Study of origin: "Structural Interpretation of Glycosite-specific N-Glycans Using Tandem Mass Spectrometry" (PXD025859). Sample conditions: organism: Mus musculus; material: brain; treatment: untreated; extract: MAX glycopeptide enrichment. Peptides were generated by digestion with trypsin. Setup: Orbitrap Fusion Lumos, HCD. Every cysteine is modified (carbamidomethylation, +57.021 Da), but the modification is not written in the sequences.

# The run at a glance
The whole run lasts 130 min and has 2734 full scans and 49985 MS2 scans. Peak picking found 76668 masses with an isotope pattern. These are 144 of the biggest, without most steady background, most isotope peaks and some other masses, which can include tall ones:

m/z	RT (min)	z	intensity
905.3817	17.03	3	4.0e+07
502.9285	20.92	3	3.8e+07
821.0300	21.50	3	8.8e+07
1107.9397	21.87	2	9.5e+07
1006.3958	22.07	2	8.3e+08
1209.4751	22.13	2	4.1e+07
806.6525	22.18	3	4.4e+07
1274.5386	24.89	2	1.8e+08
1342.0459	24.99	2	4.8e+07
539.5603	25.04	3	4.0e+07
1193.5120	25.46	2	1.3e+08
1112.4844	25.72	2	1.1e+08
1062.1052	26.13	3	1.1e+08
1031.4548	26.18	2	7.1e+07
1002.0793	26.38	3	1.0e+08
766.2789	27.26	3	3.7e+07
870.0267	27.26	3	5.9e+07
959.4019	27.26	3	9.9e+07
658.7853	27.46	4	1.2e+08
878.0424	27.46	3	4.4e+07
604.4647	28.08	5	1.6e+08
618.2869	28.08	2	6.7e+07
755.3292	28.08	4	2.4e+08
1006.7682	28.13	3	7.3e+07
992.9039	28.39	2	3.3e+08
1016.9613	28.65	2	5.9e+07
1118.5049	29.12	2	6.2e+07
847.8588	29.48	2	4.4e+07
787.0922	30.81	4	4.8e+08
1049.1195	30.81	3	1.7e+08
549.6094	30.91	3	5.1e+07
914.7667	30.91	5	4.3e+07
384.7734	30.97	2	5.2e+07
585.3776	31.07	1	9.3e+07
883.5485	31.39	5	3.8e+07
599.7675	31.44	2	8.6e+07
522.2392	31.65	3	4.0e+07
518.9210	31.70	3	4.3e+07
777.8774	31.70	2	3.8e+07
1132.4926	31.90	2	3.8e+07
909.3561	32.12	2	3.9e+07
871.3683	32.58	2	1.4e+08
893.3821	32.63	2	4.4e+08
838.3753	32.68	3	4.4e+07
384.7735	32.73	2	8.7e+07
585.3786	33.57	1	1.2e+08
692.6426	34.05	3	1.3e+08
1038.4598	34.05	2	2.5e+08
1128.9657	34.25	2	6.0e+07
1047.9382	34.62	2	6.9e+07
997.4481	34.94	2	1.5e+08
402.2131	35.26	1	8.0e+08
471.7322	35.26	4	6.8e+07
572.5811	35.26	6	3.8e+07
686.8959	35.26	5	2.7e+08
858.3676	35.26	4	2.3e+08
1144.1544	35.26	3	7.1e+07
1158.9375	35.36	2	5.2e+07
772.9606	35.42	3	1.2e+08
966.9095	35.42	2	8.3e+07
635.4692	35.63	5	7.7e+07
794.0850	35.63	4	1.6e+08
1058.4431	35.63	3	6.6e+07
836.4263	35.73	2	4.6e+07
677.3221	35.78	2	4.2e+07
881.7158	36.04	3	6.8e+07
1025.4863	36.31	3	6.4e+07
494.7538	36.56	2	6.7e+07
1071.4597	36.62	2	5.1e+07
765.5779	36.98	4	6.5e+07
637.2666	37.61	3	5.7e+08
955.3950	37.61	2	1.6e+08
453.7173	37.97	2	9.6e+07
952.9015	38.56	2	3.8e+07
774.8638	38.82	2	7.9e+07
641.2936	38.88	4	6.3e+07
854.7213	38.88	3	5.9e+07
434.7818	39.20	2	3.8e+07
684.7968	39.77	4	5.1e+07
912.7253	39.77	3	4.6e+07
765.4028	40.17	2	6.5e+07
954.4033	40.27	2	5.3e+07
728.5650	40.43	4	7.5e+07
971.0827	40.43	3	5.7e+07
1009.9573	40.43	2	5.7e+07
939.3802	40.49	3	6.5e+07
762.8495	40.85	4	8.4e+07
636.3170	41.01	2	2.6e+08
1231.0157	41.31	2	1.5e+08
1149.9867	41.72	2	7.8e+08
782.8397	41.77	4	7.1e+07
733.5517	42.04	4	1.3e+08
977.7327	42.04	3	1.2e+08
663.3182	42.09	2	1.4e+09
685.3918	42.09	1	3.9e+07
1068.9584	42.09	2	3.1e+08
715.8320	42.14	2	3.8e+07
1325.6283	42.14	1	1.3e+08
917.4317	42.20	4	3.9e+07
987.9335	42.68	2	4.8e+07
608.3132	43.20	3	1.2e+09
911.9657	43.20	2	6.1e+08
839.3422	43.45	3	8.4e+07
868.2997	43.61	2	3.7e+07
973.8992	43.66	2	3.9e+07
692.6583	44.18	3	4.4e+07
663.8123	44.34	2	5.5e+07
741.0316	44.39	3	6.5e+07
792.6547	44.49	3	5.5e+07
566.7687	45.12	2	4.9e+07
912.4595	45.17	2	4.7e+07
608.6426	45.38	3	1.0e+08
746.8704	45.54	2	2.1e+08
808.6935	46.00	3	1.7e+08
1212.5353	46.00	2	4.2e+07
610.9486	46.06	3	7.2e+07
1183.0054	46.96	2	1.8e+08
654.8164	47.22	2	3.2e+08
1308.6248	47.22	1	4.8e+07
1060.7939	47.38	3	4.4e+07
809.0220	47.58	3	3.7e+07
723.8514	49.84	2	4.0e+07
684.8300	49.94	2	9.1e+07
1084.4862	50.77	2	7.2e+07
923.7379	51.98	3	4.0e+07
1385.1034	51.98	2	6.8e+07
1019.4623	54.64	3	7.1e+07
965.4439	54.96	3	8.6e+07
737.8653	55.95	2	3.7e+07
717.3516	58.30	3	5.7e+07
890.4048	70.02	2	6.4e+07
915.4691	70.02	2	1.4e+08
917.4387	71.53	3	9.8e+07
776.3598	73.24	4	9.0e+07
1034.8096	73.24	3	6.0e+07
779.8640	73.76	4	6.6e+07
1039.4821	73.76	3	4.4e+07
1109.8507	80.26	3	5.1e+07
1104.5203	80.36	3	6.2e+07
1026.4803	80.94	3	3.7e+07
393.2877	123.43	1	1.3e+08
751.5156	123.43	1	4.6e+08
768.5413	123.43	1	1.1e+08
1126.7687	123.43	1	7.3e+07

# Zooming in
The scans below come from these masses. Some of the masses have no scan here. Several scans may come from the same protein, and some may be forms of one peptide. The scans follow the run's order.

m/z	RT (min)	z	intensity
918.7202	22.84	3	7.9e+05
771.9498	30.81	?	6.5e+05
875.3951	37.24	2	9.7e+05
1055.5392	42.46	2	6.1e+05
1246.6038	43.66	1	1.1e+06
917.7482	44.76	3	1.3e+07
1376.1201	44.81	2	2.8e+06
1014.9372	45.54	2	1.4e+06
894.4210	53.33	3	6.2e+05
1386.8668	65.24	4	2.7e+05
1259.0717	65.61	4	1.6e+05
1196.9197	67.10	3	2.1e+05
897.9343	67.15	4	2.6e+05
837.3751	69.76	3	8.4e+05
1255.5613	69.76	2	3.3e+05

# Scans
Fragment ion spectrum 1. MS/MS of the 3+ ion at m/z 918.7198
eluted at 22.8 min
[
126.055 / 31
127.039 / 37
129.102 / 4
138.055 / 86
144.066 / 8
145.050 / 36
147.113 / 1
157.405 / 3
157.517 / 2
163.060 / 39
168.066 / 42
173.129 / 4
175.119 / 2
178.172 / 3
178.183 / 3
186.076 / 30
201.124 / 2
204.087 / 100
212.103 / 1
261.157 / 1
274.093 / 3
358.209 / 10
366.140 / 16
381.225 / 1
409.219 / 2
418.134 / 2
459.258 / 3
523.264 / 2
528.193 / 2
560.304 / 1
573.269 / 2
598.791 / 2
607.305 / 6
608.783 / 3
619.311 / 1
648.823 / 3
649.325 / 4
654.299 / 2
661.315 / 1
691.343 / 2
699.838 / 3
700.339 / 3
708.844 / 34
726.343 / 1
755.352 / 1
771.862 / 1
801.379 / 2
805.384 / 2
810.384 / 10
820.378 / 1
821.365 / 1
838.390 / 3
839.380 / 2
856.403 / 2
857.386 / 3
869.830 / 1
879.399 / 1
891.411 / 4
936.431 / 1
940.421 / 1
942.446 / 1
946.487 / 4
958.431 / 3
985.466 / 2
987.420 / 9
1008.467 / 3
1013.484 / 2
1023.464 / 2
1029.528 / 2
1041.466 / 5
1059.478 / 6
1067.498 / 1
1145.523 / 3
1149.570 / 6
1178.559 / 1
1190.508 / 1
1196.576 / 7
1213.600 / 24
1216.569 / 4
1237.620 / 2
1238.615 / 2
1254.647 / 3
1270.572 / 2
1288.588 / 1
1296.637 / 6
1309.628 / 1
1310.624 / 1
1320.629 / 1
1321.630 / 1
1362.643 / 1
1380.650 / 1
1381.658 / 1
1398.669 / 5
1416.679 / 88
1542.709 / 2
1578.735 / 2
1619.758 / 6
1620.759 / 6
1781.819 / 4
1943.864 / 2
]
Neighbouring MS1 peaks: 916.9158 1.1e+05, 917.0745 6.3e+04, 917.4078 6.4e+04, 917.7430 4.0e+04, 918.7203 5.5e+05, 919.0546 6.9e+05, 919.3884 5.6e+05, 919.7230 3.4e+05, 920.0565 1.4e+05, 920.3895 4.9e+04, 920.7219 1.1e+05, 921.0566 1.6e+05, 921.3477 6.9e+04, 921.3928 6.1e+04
Annotation: ox HexNAc = 204.087; Y1 = 1416.679; ox HexNAc fragment = 138.055; ox HexNAc-2H2O = 168.066; Y1 2+ = 708.844; ox HexNAc-H2O = 186.076; Y0 = 1213.600; ox HexHexNAc = 366.140; Y2 2+ = 810.384; y3 = 358.209; ox HexNAc fragment = 144.066; Y0 2+ = 607.305; Y2 isotope = 1620.759; Y2 = 1619.758; y1-H2O = 129.102; a2 = 173.129; Y3 2+ = 891.411; Y3 = 1781.819; y4 = 459.258; b8-H2O = 838.390; b6 = 654.299; b4 = 409.219; ox Hex2HexNAc = 528.193; b8 = 856.403; b8-NH3 = 839.380; b2 = 201.124; y6 = 691.343; y7 = 805.384; b5 = 523.264; y9 = 1013.484; Y4 = 1943.864; y5 = 560.304; y2 = 261.157; b7 = 755.352; b10 = 1067.498; y1 = 147.113; int PN = 212.103; y8 = 942.446; a4 = 381.225; b9-NH3 = 936.431
ID: SIAHN(HexNAc2Hex7)MTTPNK, probability 0.90
From: Gamma-aminobutyric acid receptor subunit alpha-6 (Gabra6, P16305) (or a close relative)

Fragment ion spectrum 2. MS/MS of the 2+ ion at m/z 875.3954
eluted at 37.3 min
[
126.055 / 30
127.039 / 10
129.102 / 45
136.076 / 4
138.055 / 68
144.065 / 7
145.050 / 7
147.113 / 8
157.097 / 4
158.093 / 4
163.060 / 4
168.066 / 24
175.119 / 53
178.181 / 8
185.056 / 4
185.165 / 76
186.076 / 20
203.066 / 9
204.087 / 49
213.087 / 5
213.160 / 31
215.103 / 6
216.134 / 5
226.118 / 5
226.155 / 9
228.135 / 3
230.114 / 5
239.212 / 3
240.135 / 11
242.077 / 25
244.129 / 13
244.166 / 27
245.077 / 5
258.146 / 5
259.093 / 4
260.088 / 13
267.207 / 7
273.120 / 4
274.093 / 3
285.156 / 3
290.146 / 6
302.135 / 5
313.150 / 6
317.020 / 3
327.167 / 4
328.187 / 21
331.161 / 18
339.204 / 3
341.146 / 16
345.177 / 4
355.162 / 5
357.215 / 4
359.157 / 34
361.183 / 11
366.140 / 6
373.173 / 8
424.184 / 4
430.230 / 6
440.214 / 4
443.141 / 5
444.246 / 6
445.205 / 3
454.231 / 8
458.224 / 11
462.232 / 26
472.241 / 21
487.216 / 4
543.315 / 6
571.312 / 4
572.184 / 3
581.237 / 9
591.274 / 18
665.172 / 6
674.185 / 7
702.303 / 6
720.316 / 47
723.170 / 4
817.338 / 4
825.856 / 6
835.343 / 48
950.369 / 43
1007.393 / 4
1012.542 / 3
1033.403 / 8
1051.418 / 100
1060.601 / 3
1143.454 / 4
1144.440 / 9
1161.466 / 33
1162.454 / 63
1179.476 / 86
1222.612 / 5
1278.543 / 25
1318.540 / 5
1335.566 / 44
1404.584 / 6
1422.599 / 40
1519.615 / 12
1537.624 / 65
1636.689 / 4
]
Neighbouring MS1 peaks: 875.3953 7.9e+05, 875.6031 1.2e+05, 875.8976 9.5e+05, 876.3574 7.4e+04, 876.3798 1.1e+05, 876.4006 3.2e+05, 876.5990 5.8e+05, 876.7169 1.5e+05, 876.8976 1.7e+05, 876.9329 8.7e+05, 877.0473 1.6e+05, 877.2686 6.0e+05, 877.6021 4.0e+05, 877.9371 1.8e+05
Annotation: y9 = 1051.418; y10 = 1179.476; a2 = 185.165; y14 = 1537.624; y10-NH3 = 1162.454; y1 = 175.119; y7 = 835.343; y6 = 720.316; int GV-CO = 129.102; y12 = 1335.566; y8 = 950.369; y13 = 1422.599; int VDSG = 359.157; y10-H2O = 1161.466; b2 = 213.160; y4 = 462.232; int DSG-H2O = 242.077; y11 = 1278.543; b3 = 328.187; b5 = 472.241; y5 = 591.274; int DSG = 260.088; int SGV = 244.129; y14-H2O = 1519.615; y3 = 361.183; int DS = 203.066; y10-H2O 2+ = 581.237; y9-H2O = 1033.403; b5-H2O = 454.231; a5 = 444.246; int VD = 215.103; y13-H2O = 1404.584; y2 = 290.146; a6 = 543.315; y6-H2O = 702.303; int SGV-H2O = 226.118; y12-NH3 = 1318.540; int QT = 230.114; int VDS = 302.135; int DE = 245.077; y15 = 1636.689; int EE = 259.093; y2-NH3 = 273.120; b6 = 571.312; int GV = 157.097; int DS-H2O = 185.056; y7-H2O = 817.338; y1-NH3 = 158.093; y4-NH3 = 445.205; int GVQ = 285.156; int VQ = 228.135
ID: IVDSGVQTDDEETADR, probability 0.99
From: Protein piccolo (Pclo, Q9QYX7)

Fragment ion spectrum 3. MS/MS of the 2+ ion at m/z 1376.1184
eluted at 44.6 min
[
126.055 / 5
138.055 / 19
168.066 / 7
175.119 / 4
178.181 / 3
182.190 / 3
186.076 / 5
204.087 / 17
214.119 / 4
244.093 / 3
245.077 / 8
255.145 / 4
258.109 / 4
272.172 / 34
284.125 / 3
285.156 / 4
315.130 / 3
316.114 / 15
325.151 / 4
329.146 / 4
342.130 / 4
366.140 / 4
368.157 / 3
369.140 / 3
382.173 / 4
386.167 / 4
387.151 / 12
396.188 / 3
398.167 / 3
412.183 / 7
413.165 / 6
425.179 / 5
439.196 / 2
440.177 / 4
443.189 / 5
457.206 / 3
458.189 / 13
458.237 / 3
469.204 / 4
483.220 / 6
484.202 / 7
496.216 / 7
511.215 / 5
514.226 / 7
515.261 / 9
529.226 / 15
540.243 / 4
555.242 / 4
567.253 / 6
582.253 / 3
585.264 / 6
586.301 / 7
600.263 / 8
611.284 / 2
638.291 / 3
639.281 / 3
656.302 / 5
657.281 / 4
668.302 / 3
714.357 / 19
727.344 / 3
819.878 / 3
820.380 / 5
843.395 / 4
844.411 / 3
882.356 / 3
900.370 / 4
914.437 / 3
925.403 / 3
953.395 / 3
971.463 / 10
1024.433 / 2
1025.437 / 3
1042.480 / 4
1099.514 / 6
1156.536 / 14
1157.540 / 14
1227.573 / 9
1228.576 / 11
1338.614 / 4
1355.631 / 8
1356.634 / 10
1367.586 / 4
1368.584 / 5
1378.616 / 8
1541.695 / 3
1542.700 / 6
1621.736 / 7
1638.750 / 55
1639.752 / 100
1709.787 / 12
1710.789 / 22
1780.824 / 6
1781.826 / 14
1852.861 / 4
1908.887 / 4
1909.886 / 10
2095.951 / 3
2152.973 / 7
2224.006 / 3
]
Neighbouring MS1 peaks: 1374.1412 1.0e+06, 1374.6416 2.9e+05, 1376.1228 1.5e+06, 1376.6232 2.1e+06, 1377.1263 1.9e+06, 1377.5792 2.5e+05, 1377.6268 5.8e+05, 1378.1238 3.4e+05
Annotation: y19 isotope = 1639.752; y19 = 1638.750; y2 = 272.172; y20 isotope = 1710.789; y8 = 714.357; b3 = 316.114; b6 = 529.226; y14 isotope = 1157.540; y14 = 1156.536; b5 = 458.189; y20 = 1709.787; b4 = 387.151; y15 isotope = 1228.576; y11 = 971.463; y16 isotope = 1356.634; y15 = 1227.573; y5 = 515.261; b7 = 600.263; b2 = 245.077; y16 = 1355.631; int PGEQ = 412.183; y19-NH3 = 1621.736; y6 = 586.301; y21 = 1780.824; y13 = 1099.514; int PGEQA = 483.220; y18 isotope = 1542.700; y19 2+ isotope = 820.380; b6-H2O = 511.215; b11 = 900.370; y9 = 843.395; y1 = 175.119; int GEQA = 386.167; int EQ = 258.109; b5-H2O = 440.177; b8 = 657.281; int EQA = 329.146; int PGEQAG = 540.243; y23 = 1908.887; int AAAA = 285.156; y2-NH3 = 255.145; y16-NH3 = 1338.614; int AAA = 214.119; int GEQ = 315.130; b7-H2O = 582.253; y18 = 1541.695; int PGE = 284.125; b11-H2O = 882.356; b12-H2O = 953.395; y19 2+ = 819.878; y10 = 914.437; int GGE = 244.093; b4-H2O = 369.140; b8-H2O = 639.281; y4 = 458.237; b13-H2O = 1024.433
ID: DEAAAAAGGEGAAAPGEQAGGAGAEGAAGGEPR, probability 0.99
From: Myristoylated alanine-rich C-kinase substrate (Marcks, P26645)

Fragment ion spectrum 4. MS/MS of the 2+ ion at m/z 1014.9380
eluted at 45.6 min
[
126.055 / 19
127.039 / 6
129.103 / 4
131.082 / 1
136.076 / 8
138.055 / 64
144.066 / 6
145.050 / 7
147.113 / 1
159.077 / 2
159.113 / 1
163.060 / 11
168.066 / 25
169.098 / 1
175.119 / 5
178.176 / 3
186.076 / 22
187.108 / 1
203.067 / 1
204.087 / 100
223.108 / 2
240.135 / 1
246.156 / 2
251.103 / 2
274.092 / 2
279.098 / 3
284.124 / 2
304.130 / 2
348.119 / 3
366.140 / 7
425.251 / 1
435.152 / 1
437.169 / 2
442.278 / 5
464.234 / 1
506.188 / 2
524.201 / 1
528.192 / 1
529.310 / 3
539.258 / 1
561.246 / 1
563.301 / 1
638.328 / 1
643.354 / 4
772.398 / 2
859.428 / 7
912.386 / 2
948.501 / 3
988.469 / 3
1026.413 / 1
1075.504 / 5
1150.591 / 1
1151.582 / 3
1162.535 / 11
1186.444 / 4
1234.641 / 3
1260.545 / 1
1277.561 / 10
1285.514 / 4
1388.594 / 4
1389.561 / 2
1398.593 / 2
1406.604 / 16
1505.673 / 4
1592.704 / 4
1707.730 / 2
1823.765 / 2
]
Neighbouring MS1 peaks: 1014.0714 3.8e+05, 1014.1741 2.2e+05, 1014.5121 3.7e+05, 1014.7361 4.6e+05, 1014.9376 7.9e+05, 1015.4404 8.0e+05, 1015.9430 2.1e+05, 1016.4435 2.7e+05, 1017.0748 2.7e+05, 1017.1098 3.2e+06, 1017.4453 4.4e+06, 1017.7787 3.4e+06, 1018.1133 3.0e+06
Annotation: y13 = 1406.604; y11 = 1162.535; y12 = 1277.561; immonium Y = 136.076; y8 = 859.428; y1 = 175.119; y10 = 1075.504; y4 = 442.278; y13-H2O = 1388.594; y14 = 1505.673; y6 = 643.354; y15 = 1592.704; y5 = 529.310; y9 = 988.469; b2 = 159.077; y2 = 246.156; y16 = 1707.730; b3-H2O = 304.130; y7 = 772.398; b4 = 437.169; b5-H2O = 506.188; y4-NH3 = 425.251; b5 = 524.201; y12-NH3 = 1260.545; a2 = 131.082
ID: ASYDSVEDSSESENSPVAR, probability 0.99
From: Protein piccolo (Pclo, Q9QYX7)

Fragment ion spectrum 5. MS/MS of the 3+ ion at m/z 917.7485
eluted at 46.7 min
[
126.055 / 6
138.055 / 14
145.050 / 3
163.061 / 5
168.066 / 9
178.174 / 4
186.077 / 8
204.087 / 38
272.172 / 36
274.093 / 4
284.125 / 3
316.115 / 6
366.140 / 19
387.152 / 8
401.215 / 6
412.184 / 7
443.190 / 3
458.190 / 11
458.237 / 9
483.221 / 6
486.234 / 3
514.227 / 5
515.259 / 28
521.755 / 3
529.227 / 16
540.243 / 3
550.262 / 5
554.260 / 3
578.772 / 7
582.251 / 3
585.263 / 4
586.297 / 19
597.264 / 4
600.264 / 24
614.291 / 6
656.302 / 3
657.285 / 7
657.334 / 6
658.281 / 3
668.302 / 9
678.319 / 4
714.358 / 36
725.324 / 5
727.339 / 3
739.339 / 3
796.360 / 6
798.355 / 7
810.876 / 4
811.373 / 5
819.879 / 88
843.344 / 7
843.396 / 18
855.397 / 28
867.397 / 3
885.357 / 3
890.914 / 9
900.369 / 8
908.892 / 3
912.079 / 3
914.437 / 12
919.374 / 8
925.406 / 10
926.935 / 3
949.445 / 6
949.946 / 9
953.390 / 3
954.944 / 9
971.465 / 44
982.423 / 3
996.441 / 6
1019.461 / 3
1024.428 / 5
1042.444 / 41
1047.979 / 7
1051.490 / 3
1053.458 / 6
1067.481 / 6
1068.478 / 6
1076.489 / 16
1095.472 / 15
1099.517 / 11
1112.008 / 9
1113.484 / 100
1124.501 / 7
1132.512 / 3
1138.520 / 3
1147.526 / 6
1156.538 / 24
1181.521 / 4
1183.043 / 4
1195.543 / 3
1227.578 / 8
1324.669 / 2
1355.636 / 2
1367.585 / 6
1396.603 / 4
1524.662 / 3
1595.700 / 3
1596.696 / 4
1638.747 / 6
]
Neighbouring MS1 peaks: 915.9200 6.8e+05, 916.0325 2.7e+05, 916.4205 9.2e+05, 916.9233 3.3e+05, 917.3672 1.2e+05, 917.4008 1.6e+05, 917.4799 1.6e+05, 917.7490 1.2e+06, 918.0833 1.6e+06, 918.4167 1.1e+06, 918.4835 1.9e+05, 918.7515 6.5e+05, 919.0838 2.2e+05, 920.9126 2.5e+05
The same neutral mass as scan 3, in a different charge state, but 2 min later. Recurring here: that scan's y10, y11, y13, y14, y15, y16, y19 and y19 2+.
Annotation: b14 = 1113.484; y19 2+ = 819.879; y11 = 971.465; b13 = 1042.444; y2 = 272.172; y8 = 714.358; y5 = 515.259; y20 2+ = 855.397; y14 = 1156.538; b7 = 600.264; y6 = 586.297; y9 = 843.396; y26 2+ = 1076.489; b6 = 529.227; b14-H2O = 1095.472; y10 = 914.437; y13 = 1099.517; b5 = 458.190; y27 2+ = 1112.008; y21 2+ = 890.914; y23 2+ = 954.944; y4 = 458.237; y15 = 1227.578; b4 = 387.152; b11 = 900.369; y14 2+ = 578.772; int PGEQ = 412.184; b8 = 657.285; b10 = 843.344; y25 2+ = 1047.979; int PGEQA = 483.221; y15 2+ = 614.291; y3 = 401.215; y19 = 1638.747; b3 = 316.115; y26-H2O 2+ = 1067.481; y28 2+ = 1147.526; y7 = 657.334; y13 2+ = 550.262; y19-NH3 2+ = 811.373; b13-H2O = 1024.428; b19 isotope = 1596.696; y29 2+ = 1183.043; b17 = 1396.603; y16 2+ = 678.319; y19-H2O 2+ = 810.876; b19 = 1595.700; b18 = 1524.662; y12 2+ = 521.755; int PGE = 284.125; y11 2+ = 486.234; y14-H2O = 1138.520; y24 2+ = 1019.461; b12-H2O = 953.390; int PGEQAG = 540.243; parent-NH3 3+ = 912.079; b7-H2O = 582.251; y16 = 1355.636
ID: DEAAAAAGGEGAAAPGEQAGGAGAEGAAGGEPR, probability 0.99
From: Myristoylated alanine-rich C-kinase substrate (Marcks, P26645)

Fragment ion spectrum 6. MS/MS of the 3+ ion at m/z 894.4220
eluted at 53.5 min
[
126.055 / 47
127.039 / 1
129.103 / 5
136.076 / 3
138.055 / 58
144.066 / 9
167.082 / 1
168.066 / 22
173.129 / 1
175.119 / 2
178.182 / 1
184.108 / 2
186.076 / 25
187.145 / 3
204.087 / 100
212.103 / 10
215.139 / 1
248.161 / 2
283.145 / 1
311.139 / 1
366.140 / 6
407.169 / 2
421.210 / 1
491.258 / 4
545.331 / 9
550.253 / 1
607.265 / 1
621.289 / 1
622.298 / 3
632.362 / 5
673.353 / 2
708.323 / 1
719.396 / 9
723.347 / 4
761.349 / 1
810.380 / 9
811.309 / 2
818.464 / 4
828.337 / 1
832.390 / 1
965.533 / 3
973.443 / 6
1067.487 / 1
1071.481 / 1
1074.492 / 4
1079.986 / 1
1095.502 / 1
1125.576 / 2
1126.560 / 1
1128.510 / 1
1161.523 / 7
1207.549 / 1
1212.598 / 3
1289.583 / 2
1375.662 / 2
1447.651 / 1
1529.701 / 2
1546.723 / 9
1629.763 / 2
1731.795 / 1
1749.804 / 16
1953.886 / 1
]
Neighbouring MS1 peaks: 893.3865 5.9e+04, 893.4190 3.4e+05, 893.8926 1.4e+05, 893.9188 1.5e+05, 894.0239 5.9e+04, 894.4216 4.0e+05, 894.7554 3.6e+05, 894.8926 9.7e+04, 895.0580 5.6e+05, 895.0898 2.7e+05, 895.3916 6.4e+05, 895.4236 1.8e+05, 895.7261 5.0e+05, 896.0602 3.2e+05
Annotation: y8 = 810.380; y11 = 1161.523; y9 = 973.443; y5 = 491.258; y10 = 1074.492; y7 = 723.347; immonium Y = 136.076; y6 = 622.298; a2 = 187.145; y12 = 1289.583; y1 = 175.119; y22 2+ = 1128.510; b2 = 215.139; y14 = 1447.651; y21 2+ = 1079.986; y21-NH3 2+ = 1071.481
ID: TLPNPPPEEASTGTQSTYSTMGTASR, probability 0.90
From: Protein piccolo (Pclo, Q9QYX7)

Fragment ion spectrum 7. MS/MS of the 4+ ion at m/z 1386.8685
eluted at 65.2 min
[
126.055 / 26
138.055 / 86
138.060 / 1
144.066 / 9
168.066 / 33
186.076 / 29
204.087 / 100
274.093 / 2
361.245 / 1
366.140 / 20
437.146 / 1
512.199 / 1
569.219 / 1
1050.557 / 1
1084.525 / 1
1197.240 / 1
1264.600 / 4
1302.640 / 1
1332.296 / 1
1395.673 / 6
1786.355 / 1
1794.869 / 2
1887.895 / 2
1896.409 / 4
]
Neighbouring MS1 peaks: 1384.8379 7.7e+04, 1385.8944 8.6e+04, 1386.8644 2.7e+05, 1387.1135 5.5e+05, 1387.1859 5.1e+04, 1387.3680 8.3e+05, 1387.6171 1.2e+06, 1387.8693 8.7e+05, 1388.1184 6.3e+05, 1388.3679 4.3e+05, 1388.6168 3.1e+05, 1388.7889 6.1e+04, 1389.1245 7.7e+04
Annotation: none made
ID: unknown

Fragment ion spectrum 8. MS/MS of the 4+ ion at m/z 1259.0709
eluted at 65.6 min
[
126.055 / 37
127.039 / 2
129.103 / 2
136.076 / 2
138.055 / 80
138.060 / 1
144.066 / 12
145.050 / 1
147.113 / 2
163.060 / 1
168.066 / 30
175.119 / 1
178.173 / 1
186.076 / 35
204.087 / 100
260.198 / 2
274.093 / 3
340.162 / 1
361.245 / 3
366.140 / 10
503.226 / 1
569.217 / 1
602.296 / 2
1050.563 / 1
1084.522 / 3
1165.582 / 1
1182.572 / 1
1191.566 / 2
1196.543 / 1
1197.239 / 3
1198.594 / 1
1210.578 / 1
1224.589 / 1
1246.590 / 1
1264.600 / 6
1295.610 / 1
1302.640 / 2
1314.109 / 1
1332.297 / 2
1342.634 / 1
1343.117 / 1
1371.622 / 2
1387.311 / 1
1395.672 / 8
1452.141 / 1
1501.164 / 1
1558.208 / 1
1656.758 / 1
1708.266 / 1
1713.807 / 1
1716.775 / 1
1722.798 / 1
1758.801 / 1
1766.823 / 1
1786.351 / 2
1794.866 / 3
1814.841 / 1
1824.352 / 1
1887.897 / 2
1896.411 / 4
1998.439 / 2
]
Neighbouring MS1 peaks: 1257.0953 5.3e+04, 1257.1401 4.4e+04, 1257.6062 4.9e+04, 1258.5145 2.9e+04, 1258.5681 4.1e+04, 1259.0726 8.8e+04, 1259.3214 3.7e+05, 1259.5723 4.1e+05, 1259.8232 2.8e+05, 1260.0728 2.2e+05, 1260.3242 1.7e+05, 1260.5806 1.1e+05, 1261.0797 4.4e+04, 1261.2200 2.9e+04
Annotation: ox HexNAc = 204.087; ox HexNAc fragment = 138.055; ox HexNAc-H2O = 186.076; ox HexNAc-2H2O = 168.066; ox HexNAc fragment = 144.066; ox HexHexNAc = 366.140; b11 = 1395.672; Y1 3+ = 1264.600; Y1 2+ = 1896.411; y3 = 361.245; Y0 2+ = 1794.866; b8 = 1084.522; y1 = 147.113; y1-H2O = 129.103; immonium Y = 136.076; y2 = 260.198; Y2 3+ = 1332.297; b5 = 602.296; b22 2+ = 1371.622; b27-NH3 2+ = 1656.758; int PNQ = 340.162; b24 2+ = 1501.164; b21 2+ = 1314.109; b25 2+ = 1558.208; b4 = 503.226
ID: YPNQVYYRPVDQYSNQNNFVHDCVNITIK, glycosylated (about 1445 Da of glycan, composition uncertain), probability 0.90
From: Major prion protein (Prnp, P04925)

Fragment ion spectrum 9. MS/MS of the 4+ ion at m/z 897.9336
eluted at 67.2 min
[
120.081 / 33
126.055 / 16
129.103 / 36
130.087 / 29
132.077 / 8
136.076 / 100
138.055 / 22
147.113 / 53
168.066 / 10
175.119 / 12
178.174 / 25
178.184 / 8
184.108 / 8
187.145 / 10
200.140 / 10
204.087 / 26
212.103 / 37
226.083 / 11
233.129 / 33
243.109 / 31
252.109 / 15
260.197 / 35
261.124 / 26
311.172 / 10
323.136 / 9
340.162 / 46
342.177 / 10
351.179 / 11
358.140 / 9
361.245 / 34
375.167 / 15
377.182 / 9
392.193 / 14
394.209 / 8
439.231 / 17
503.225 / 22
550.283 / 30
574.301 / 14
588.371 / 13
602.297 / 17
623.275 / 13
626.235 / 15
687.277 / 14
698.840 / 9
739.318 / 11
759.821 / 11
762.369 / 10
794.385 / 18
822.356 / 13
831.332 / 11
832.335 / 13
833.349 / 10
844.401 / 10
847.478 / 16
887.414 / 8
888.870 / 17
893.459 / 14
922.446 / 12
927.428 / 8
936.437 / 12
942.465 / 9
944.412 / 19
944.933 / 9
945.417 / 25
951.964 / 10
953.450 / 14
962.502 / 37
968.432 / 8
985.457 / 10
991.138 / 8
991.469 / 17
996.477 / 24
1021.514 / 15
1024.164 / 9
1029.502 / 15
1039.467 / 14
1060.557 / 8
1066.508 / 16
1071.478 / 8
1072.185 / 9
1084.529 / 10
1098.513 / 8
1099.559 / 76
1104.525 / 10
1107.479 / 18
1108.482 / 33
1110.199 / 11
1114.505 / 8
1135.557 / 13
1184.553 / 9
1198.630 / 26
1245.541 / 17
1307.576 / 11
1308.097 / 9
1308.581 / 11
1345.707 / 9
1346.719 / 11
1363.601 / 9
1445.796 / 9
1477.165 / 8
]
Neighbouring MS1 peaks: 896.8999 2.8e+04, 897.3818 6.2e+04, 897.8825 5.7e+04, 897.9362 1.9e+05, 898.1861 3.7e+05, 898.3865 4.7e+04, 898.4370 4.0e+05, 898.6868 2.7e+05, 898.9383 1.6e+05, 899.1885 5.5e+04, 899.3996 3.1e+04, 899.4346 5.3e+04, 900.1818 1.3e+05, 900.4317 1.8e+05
Annotation: immonium Y = 136.076; y9 = 1099.559; y1 = 147.113; int PNQ = 340.162; int PN = 212.103; y8 = 962.502; y1-H2O = 129.103; y2 = 260.197; y3 = 361.245; a2 = 233.129; immonium F = 120.081; int NQ = 243.109; y9 2+ = 550.283; y1-NH3 = 130.087; b2 = 261.124; y10 = 1198.630; y24 3+ = 996.477; b4 = 503.225; b5 = 602.297; int PNQV = 439.231; y7 = 847.478; b8-H2O = 1066.508; y25 3+ = 1029.502; b3 = 375.167; a5 = 574.301; y5 = 588.371; y27 3+ = 1110.199; y11 isotope = 1346.719; b8 = 1084.529; b12 2+ = 762.369; y16 2+ = 951.964; int NQV = 342.177; y26 3+ = 1072.185; y11 = 1345.707; b3-NH3 = 358.140; int PN-CO = 184.108; b14 2+ = 887.414
ID: YPNQVYYRPVDQYSNQNNFVHDCVNITIK, probability 0.99
From: Major prion protein (Prnp, P04925)

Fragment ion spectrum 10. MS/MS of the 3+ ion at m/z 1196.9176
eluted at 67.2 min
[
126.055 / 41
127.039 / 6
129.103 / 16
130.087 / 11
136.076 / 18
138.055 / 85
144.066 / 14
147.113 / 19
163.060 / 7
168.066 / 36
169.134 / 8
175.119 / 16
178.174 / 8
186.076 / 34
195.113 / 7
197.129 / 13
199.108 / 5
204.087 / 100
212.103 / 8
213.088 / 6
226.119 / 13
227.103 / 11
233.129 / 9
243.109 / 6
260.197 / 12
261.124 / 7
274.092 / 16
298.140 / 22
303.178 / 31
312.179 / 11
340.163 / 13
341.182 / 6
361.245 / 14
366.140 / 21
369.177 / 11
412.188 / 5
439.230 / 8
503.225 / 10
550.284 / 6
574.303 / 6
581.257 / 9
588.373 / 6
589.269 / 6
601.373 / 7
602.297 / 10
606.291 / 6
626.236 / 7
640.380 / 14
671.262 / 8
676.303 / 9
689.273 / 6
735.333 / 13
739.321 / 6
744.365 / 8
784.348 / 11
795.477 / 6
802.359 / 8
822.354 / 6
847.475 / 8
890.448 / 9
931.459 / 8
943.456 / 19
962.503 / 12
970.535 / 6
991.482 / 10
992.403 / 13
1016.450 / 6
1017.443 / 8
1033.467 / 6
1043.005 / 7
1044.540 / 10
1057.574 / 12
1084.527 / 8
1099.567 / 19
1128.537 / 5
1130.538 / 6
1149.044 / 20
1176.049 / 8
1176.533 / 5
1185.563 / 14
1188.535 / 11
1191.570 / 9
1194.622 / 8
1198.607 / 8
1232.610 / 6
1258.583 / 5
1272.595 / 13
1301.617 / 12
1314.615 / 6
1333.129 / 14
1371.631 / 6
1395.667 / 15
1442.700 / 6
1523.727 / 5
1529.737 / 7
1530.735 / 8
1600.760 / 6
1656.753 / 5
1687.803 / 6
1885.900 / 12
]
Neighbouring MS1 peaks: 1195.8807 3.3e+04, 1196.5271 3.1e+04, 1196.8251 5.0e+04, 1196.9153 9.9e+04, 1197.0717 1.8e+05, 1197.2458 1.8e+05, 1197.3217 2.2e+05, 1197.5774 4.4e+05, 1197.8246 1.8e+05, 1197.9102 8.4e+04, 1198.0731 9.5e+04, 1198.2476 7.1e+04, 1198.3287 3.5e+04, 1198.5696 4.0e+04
The same neutral mass as scan 9, in a different charge state and at about the same time. The peaks in common include that scan's y2, y3, y5, y7, y8, y9, y9 2+ and y10.
Annotation: y1 = 147.113; y9 = 1099.567; y16-NH3 2+ = 943.456; immonium Y = 136.076; y1-H2O = 129.103; b11 = 1395.667; y3 = 361.245; int PNQ = 340.163; y2 = 260.197; y8 = 962.503; y16-NH3 = 1885.900; y1-NH3 = 130.087; b4 = 503.225; b5 = 602.297; a2 = 233.129; b8 = 1084.527; y10 = 1198.607; y7 = 847.475; int PNQV = 439.230; b2 = 261.124; y5 = 588.373; y9 2+ = 550.284; b2-H2O = 243.109; a5 = 574.303; b22 2+ = 1371.631; y12-NH3 = 1442.700; b27-NH3 2+ = 1656.753; b12 = 1523.727
ID: YPNQVYYRPVDQYSNQNNFVHDCVNITIK, probability 0.90
From: Major prion protein (Prnp, P04925)

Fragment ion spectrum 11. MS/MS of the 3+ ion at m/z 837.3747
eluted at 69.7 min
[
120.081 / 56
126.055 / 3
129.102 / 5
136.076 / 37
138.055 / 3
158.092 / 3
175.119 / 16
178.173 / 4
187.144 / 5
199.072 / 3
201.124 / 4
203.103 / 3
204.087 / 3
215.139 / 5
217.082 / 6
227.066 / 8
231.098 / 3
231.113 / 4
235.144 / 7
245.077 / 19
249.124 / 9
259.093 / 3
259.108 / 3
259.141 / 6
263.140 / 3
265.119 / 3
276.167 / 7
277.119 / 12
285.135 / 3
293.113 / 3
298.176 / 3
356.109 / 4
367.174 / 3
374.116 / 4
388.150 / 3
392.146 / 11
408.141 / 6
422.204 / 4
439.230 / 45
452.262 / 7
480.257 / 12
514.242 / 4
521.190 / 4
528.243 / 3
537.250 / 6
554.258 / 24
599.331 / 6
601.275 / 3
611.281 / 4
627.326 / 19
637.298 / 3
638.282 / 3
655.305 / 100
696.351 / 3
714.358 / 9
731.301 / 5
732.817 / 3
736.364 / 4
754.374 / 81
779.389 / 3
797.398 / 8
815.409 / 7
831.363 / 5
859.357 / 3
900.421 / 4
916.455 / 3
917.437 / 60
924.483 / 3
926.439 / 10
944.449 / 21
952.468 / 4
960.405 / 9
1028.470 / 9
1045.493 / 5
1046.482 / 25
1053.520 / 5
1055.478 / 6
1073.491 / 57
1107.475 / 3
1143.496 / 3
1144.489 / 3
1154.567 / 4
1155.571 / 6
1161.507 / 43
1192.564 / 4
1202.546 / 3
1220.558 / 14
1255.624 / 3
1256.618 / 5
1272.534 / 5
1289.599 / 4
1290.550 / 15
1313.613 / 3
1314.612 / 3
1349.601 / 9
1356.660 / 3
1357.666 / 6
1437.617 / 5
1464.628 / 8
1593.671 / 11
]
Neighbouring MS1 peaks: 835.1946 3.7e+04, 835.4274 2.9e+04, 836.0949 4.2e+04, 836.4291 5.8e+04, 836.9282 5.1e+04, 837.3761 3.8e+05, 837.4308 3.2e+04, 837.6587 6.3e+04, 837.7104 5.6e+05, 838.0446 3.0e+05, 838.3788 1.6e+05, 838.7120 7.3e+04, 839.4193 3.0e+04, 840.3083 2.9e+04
Annotation: y5 = 655.305; y6 = 754.374; y7 = 917.437; b9 = 1073.491; immonium F = 120.081; y3 = 439.230; y9 = 1161.507; immonium Y = 136.076; y8 = 1046.482; y4 = 554.258; b8 = 944.449; b5 = 627.326; int ED = 245.077; y1 = 175.119; y10 = 1290.550; b10 = 1220.558; int EF = 277.119; b4 = 480.257; int FED = 392.146; b13 = 1593.671; b8-H2O = 926.439; y8-H2O = 1028.470; b11 = 1349.601; b6 = 714.358; int EF-CO = 249.124; b12 = 1464.628; b7-H2O = 797.398; int ED-H2O = 227.066; y2 = 276.167; b7 = 815.409; int YV-CO = 235.144; a4 = 452.262; b9 2+ = 537.250; int TD = 217.082; b9-H2O = 1055.478; a5 = 599.331; y2-NH3 = 259.141; int DEY = 408.141; y10-H2O = 1272.534; b2 = 215.139; a2 = 187.144; a9 = 1045.493; y11 = 1437.617; parent-H2O 3+ = 831.363; y3-NH3 = 422.204; int VT = 201.124; int EFED = 521.190; y6-H2O = 736.364; a10 = 1192.564; int TQHF = 514.242; int EF-H2O = 259.108; b12 2+ = 732.817; int TE-CO = 203.103; int TE = 231.098; int TD-H2O = 199.072; y9-NH3 = 1144.489; a8 = 916.455; int EE = 259.093; b10-H2O = 1202.546; y5-NH3 = 638.282; b6-H2O = 696.351; int HF = 285.135; int YT = 265.119; int EY = 293.113; y1-NH3 = 158.092; int YV = 263.140; int TQH = 367.174; b9-H2O 2+ = 528.243; y5-H2O = 637.298; y9-H2O = 1143.496
ID: ITQHFSTEEFEDEYVTDYTR, probability 0.99
From: Protein piccolo (Pclo, Q9QYX7)

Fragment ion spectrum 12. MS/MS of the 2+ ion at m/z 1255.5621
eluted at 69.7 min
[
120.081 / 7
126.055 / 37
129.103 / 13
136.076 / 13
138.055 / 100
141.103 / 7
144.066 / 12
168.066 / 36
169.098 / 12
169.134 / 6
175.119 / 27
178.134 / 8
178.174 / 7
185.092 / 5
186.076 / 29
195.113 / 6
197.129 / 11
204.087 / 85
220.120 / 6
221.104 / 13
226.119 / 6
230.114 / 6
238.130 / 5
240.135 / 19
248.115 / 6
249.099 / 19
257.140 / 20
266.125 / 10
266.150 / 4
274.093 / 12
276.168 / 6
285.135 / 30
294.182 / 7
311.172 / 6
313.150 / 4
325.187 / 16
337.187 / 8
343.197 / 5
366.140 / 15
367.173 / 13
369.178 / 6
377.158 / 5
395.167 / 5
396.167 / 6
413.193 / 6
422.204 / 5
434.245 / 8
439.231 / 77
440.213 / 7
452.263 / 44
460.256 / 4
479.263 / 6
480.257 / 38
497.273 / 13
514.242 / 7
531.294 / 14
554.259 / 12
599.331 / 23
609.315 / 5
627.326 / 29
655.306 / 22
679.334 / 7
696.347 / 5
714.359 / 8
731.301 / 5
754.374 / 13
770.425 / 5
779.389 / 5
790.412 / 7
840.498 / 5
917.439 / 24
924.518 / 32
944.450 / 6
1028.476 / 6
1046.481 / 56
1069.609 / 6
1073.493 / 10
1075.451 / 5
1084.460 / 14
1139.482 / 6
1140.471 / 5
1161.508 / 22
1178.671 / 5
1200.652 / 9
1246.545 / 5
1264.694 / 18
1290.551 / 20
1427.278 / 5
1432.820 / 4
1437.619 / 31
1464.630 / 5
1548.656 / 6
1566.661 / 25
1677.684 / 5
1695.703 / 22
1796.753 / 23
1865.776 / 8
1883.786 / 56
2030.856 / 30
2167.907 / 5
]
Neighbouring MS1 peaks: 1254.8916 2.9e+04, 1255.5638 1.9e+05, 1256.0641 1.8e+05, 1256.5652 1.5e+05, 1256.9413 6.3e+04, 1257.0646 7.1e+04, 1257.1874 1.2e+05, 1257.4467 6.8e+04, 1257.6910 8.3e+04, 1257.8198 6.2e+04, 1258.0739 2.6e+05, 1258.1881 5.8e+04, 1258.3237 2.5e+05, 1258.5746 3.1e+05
Same neutral mass as scan 11, in a different charge state and at about the same time. The peaks in common include that scan's y4, y5, y6, y7, y8, y9, y10 and y11.
Annotation: y3 = 439.231; y15 = 1883.786; y8 = 1046.481; a4 = 452.263; b4 = 480.257; y11 = 1437.619; int HF = 285.135; y16 = 2030.856; b5 = 627.326; y1 = 175.119; y12 = 1566.661; y7 = 917.439; a5 = 599.331; y14 = 1796.753; y9 = 1161.508; y5 = 655.306; y13 = 1695.703; y10 = 1290.551; int HF-CO = 257.140; b3-H2O = 325.187; y17 2+ = 1084.460; int TQH = 367.173; y6 = 754.374; immonium Y = 136.076; y4 = 554.259; b2-H2O = 197.129; int QH = 266.125; b9 = 1073.493; b6 = 714.359; y15-H2O = 1865.776; immonium F = 120.081; int TQHF = 514.242; y8-H2O = 1028.476; y12-H2O = 1548.656; y2 = 276.168; int QHF = 413.193; int TQ = 230.114; b8 = 944.450; y18-H2O 2+ = 1139.482; b3 = 343.197; y3-NH3 = 422.204; parent-H2O 2+ = 1246.545; b5-H2O = 609.315; y13-H2O = 1677.684; int QH-CO = 238.130; b12 = 1464.630; y17-H2O 2+ = 1075.451; b6-H2O = 696.347; y17 = 2167.907
ID: ITQHFSTEEFEDEYVTDYTR, probability 0.99
From: Protein piccolo (Pclo, Q9QYX7)

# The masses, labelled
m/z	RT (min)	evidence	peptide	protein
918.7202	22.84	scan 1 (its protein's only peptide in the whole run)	SIAHN(HexNAc2Hex7)MTTPNK	Gabra6 (or a close relative) (rests on one peptide)
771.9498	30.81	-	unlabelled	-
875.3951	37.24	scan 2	IVDSGVQTDDEETADR	Pclo
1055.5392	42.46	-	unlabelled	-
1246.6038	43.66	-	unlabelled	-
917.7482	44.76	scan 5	DEAAAAAGGEGAAAPGEQAGGAGAEGAAGGEPR	Marcks
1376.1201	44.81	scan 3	DEAAAAAGGEGAAAPGEQAGGAGAEGAAGGEPR	Marcks
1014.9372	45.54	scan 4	ASYDSVEDSSESENSPVAR	Pclo
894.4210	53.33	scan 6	TLPNPPPEEASTGTQSTYSTMGTASR	Pclo
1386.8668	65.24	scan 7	unlabelled	-
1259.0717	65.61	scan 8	YPNQVYYRPVDQYSNQNNFVHDCVNITIK, glycosylated (about 1445 Da of glycan, composition uncertain)	Prnp
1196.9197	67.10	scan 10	YPNQVYYRPVDQYSNQNNFVHDCVNITIK	Prnp
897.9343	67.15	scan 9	YPNQVYYRPVDQYSNQNNFVHDCVNITIK	Prnp
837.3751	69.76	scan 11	ITQHFSTEEFEDEYVTDYTR	Pclo
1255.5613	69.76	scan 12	ITQHFSTEEFEDEYVTDYTR	Pclo

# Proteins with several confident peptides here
- Scans 2, 4, 6, 11 and 12: 4 peptides of Protein piccolo (Pclo, Q9QYX7). These scans cover residues 1443-1461, 2067-2086, 3369-3384 and 3651-3676 of its 5068 residues.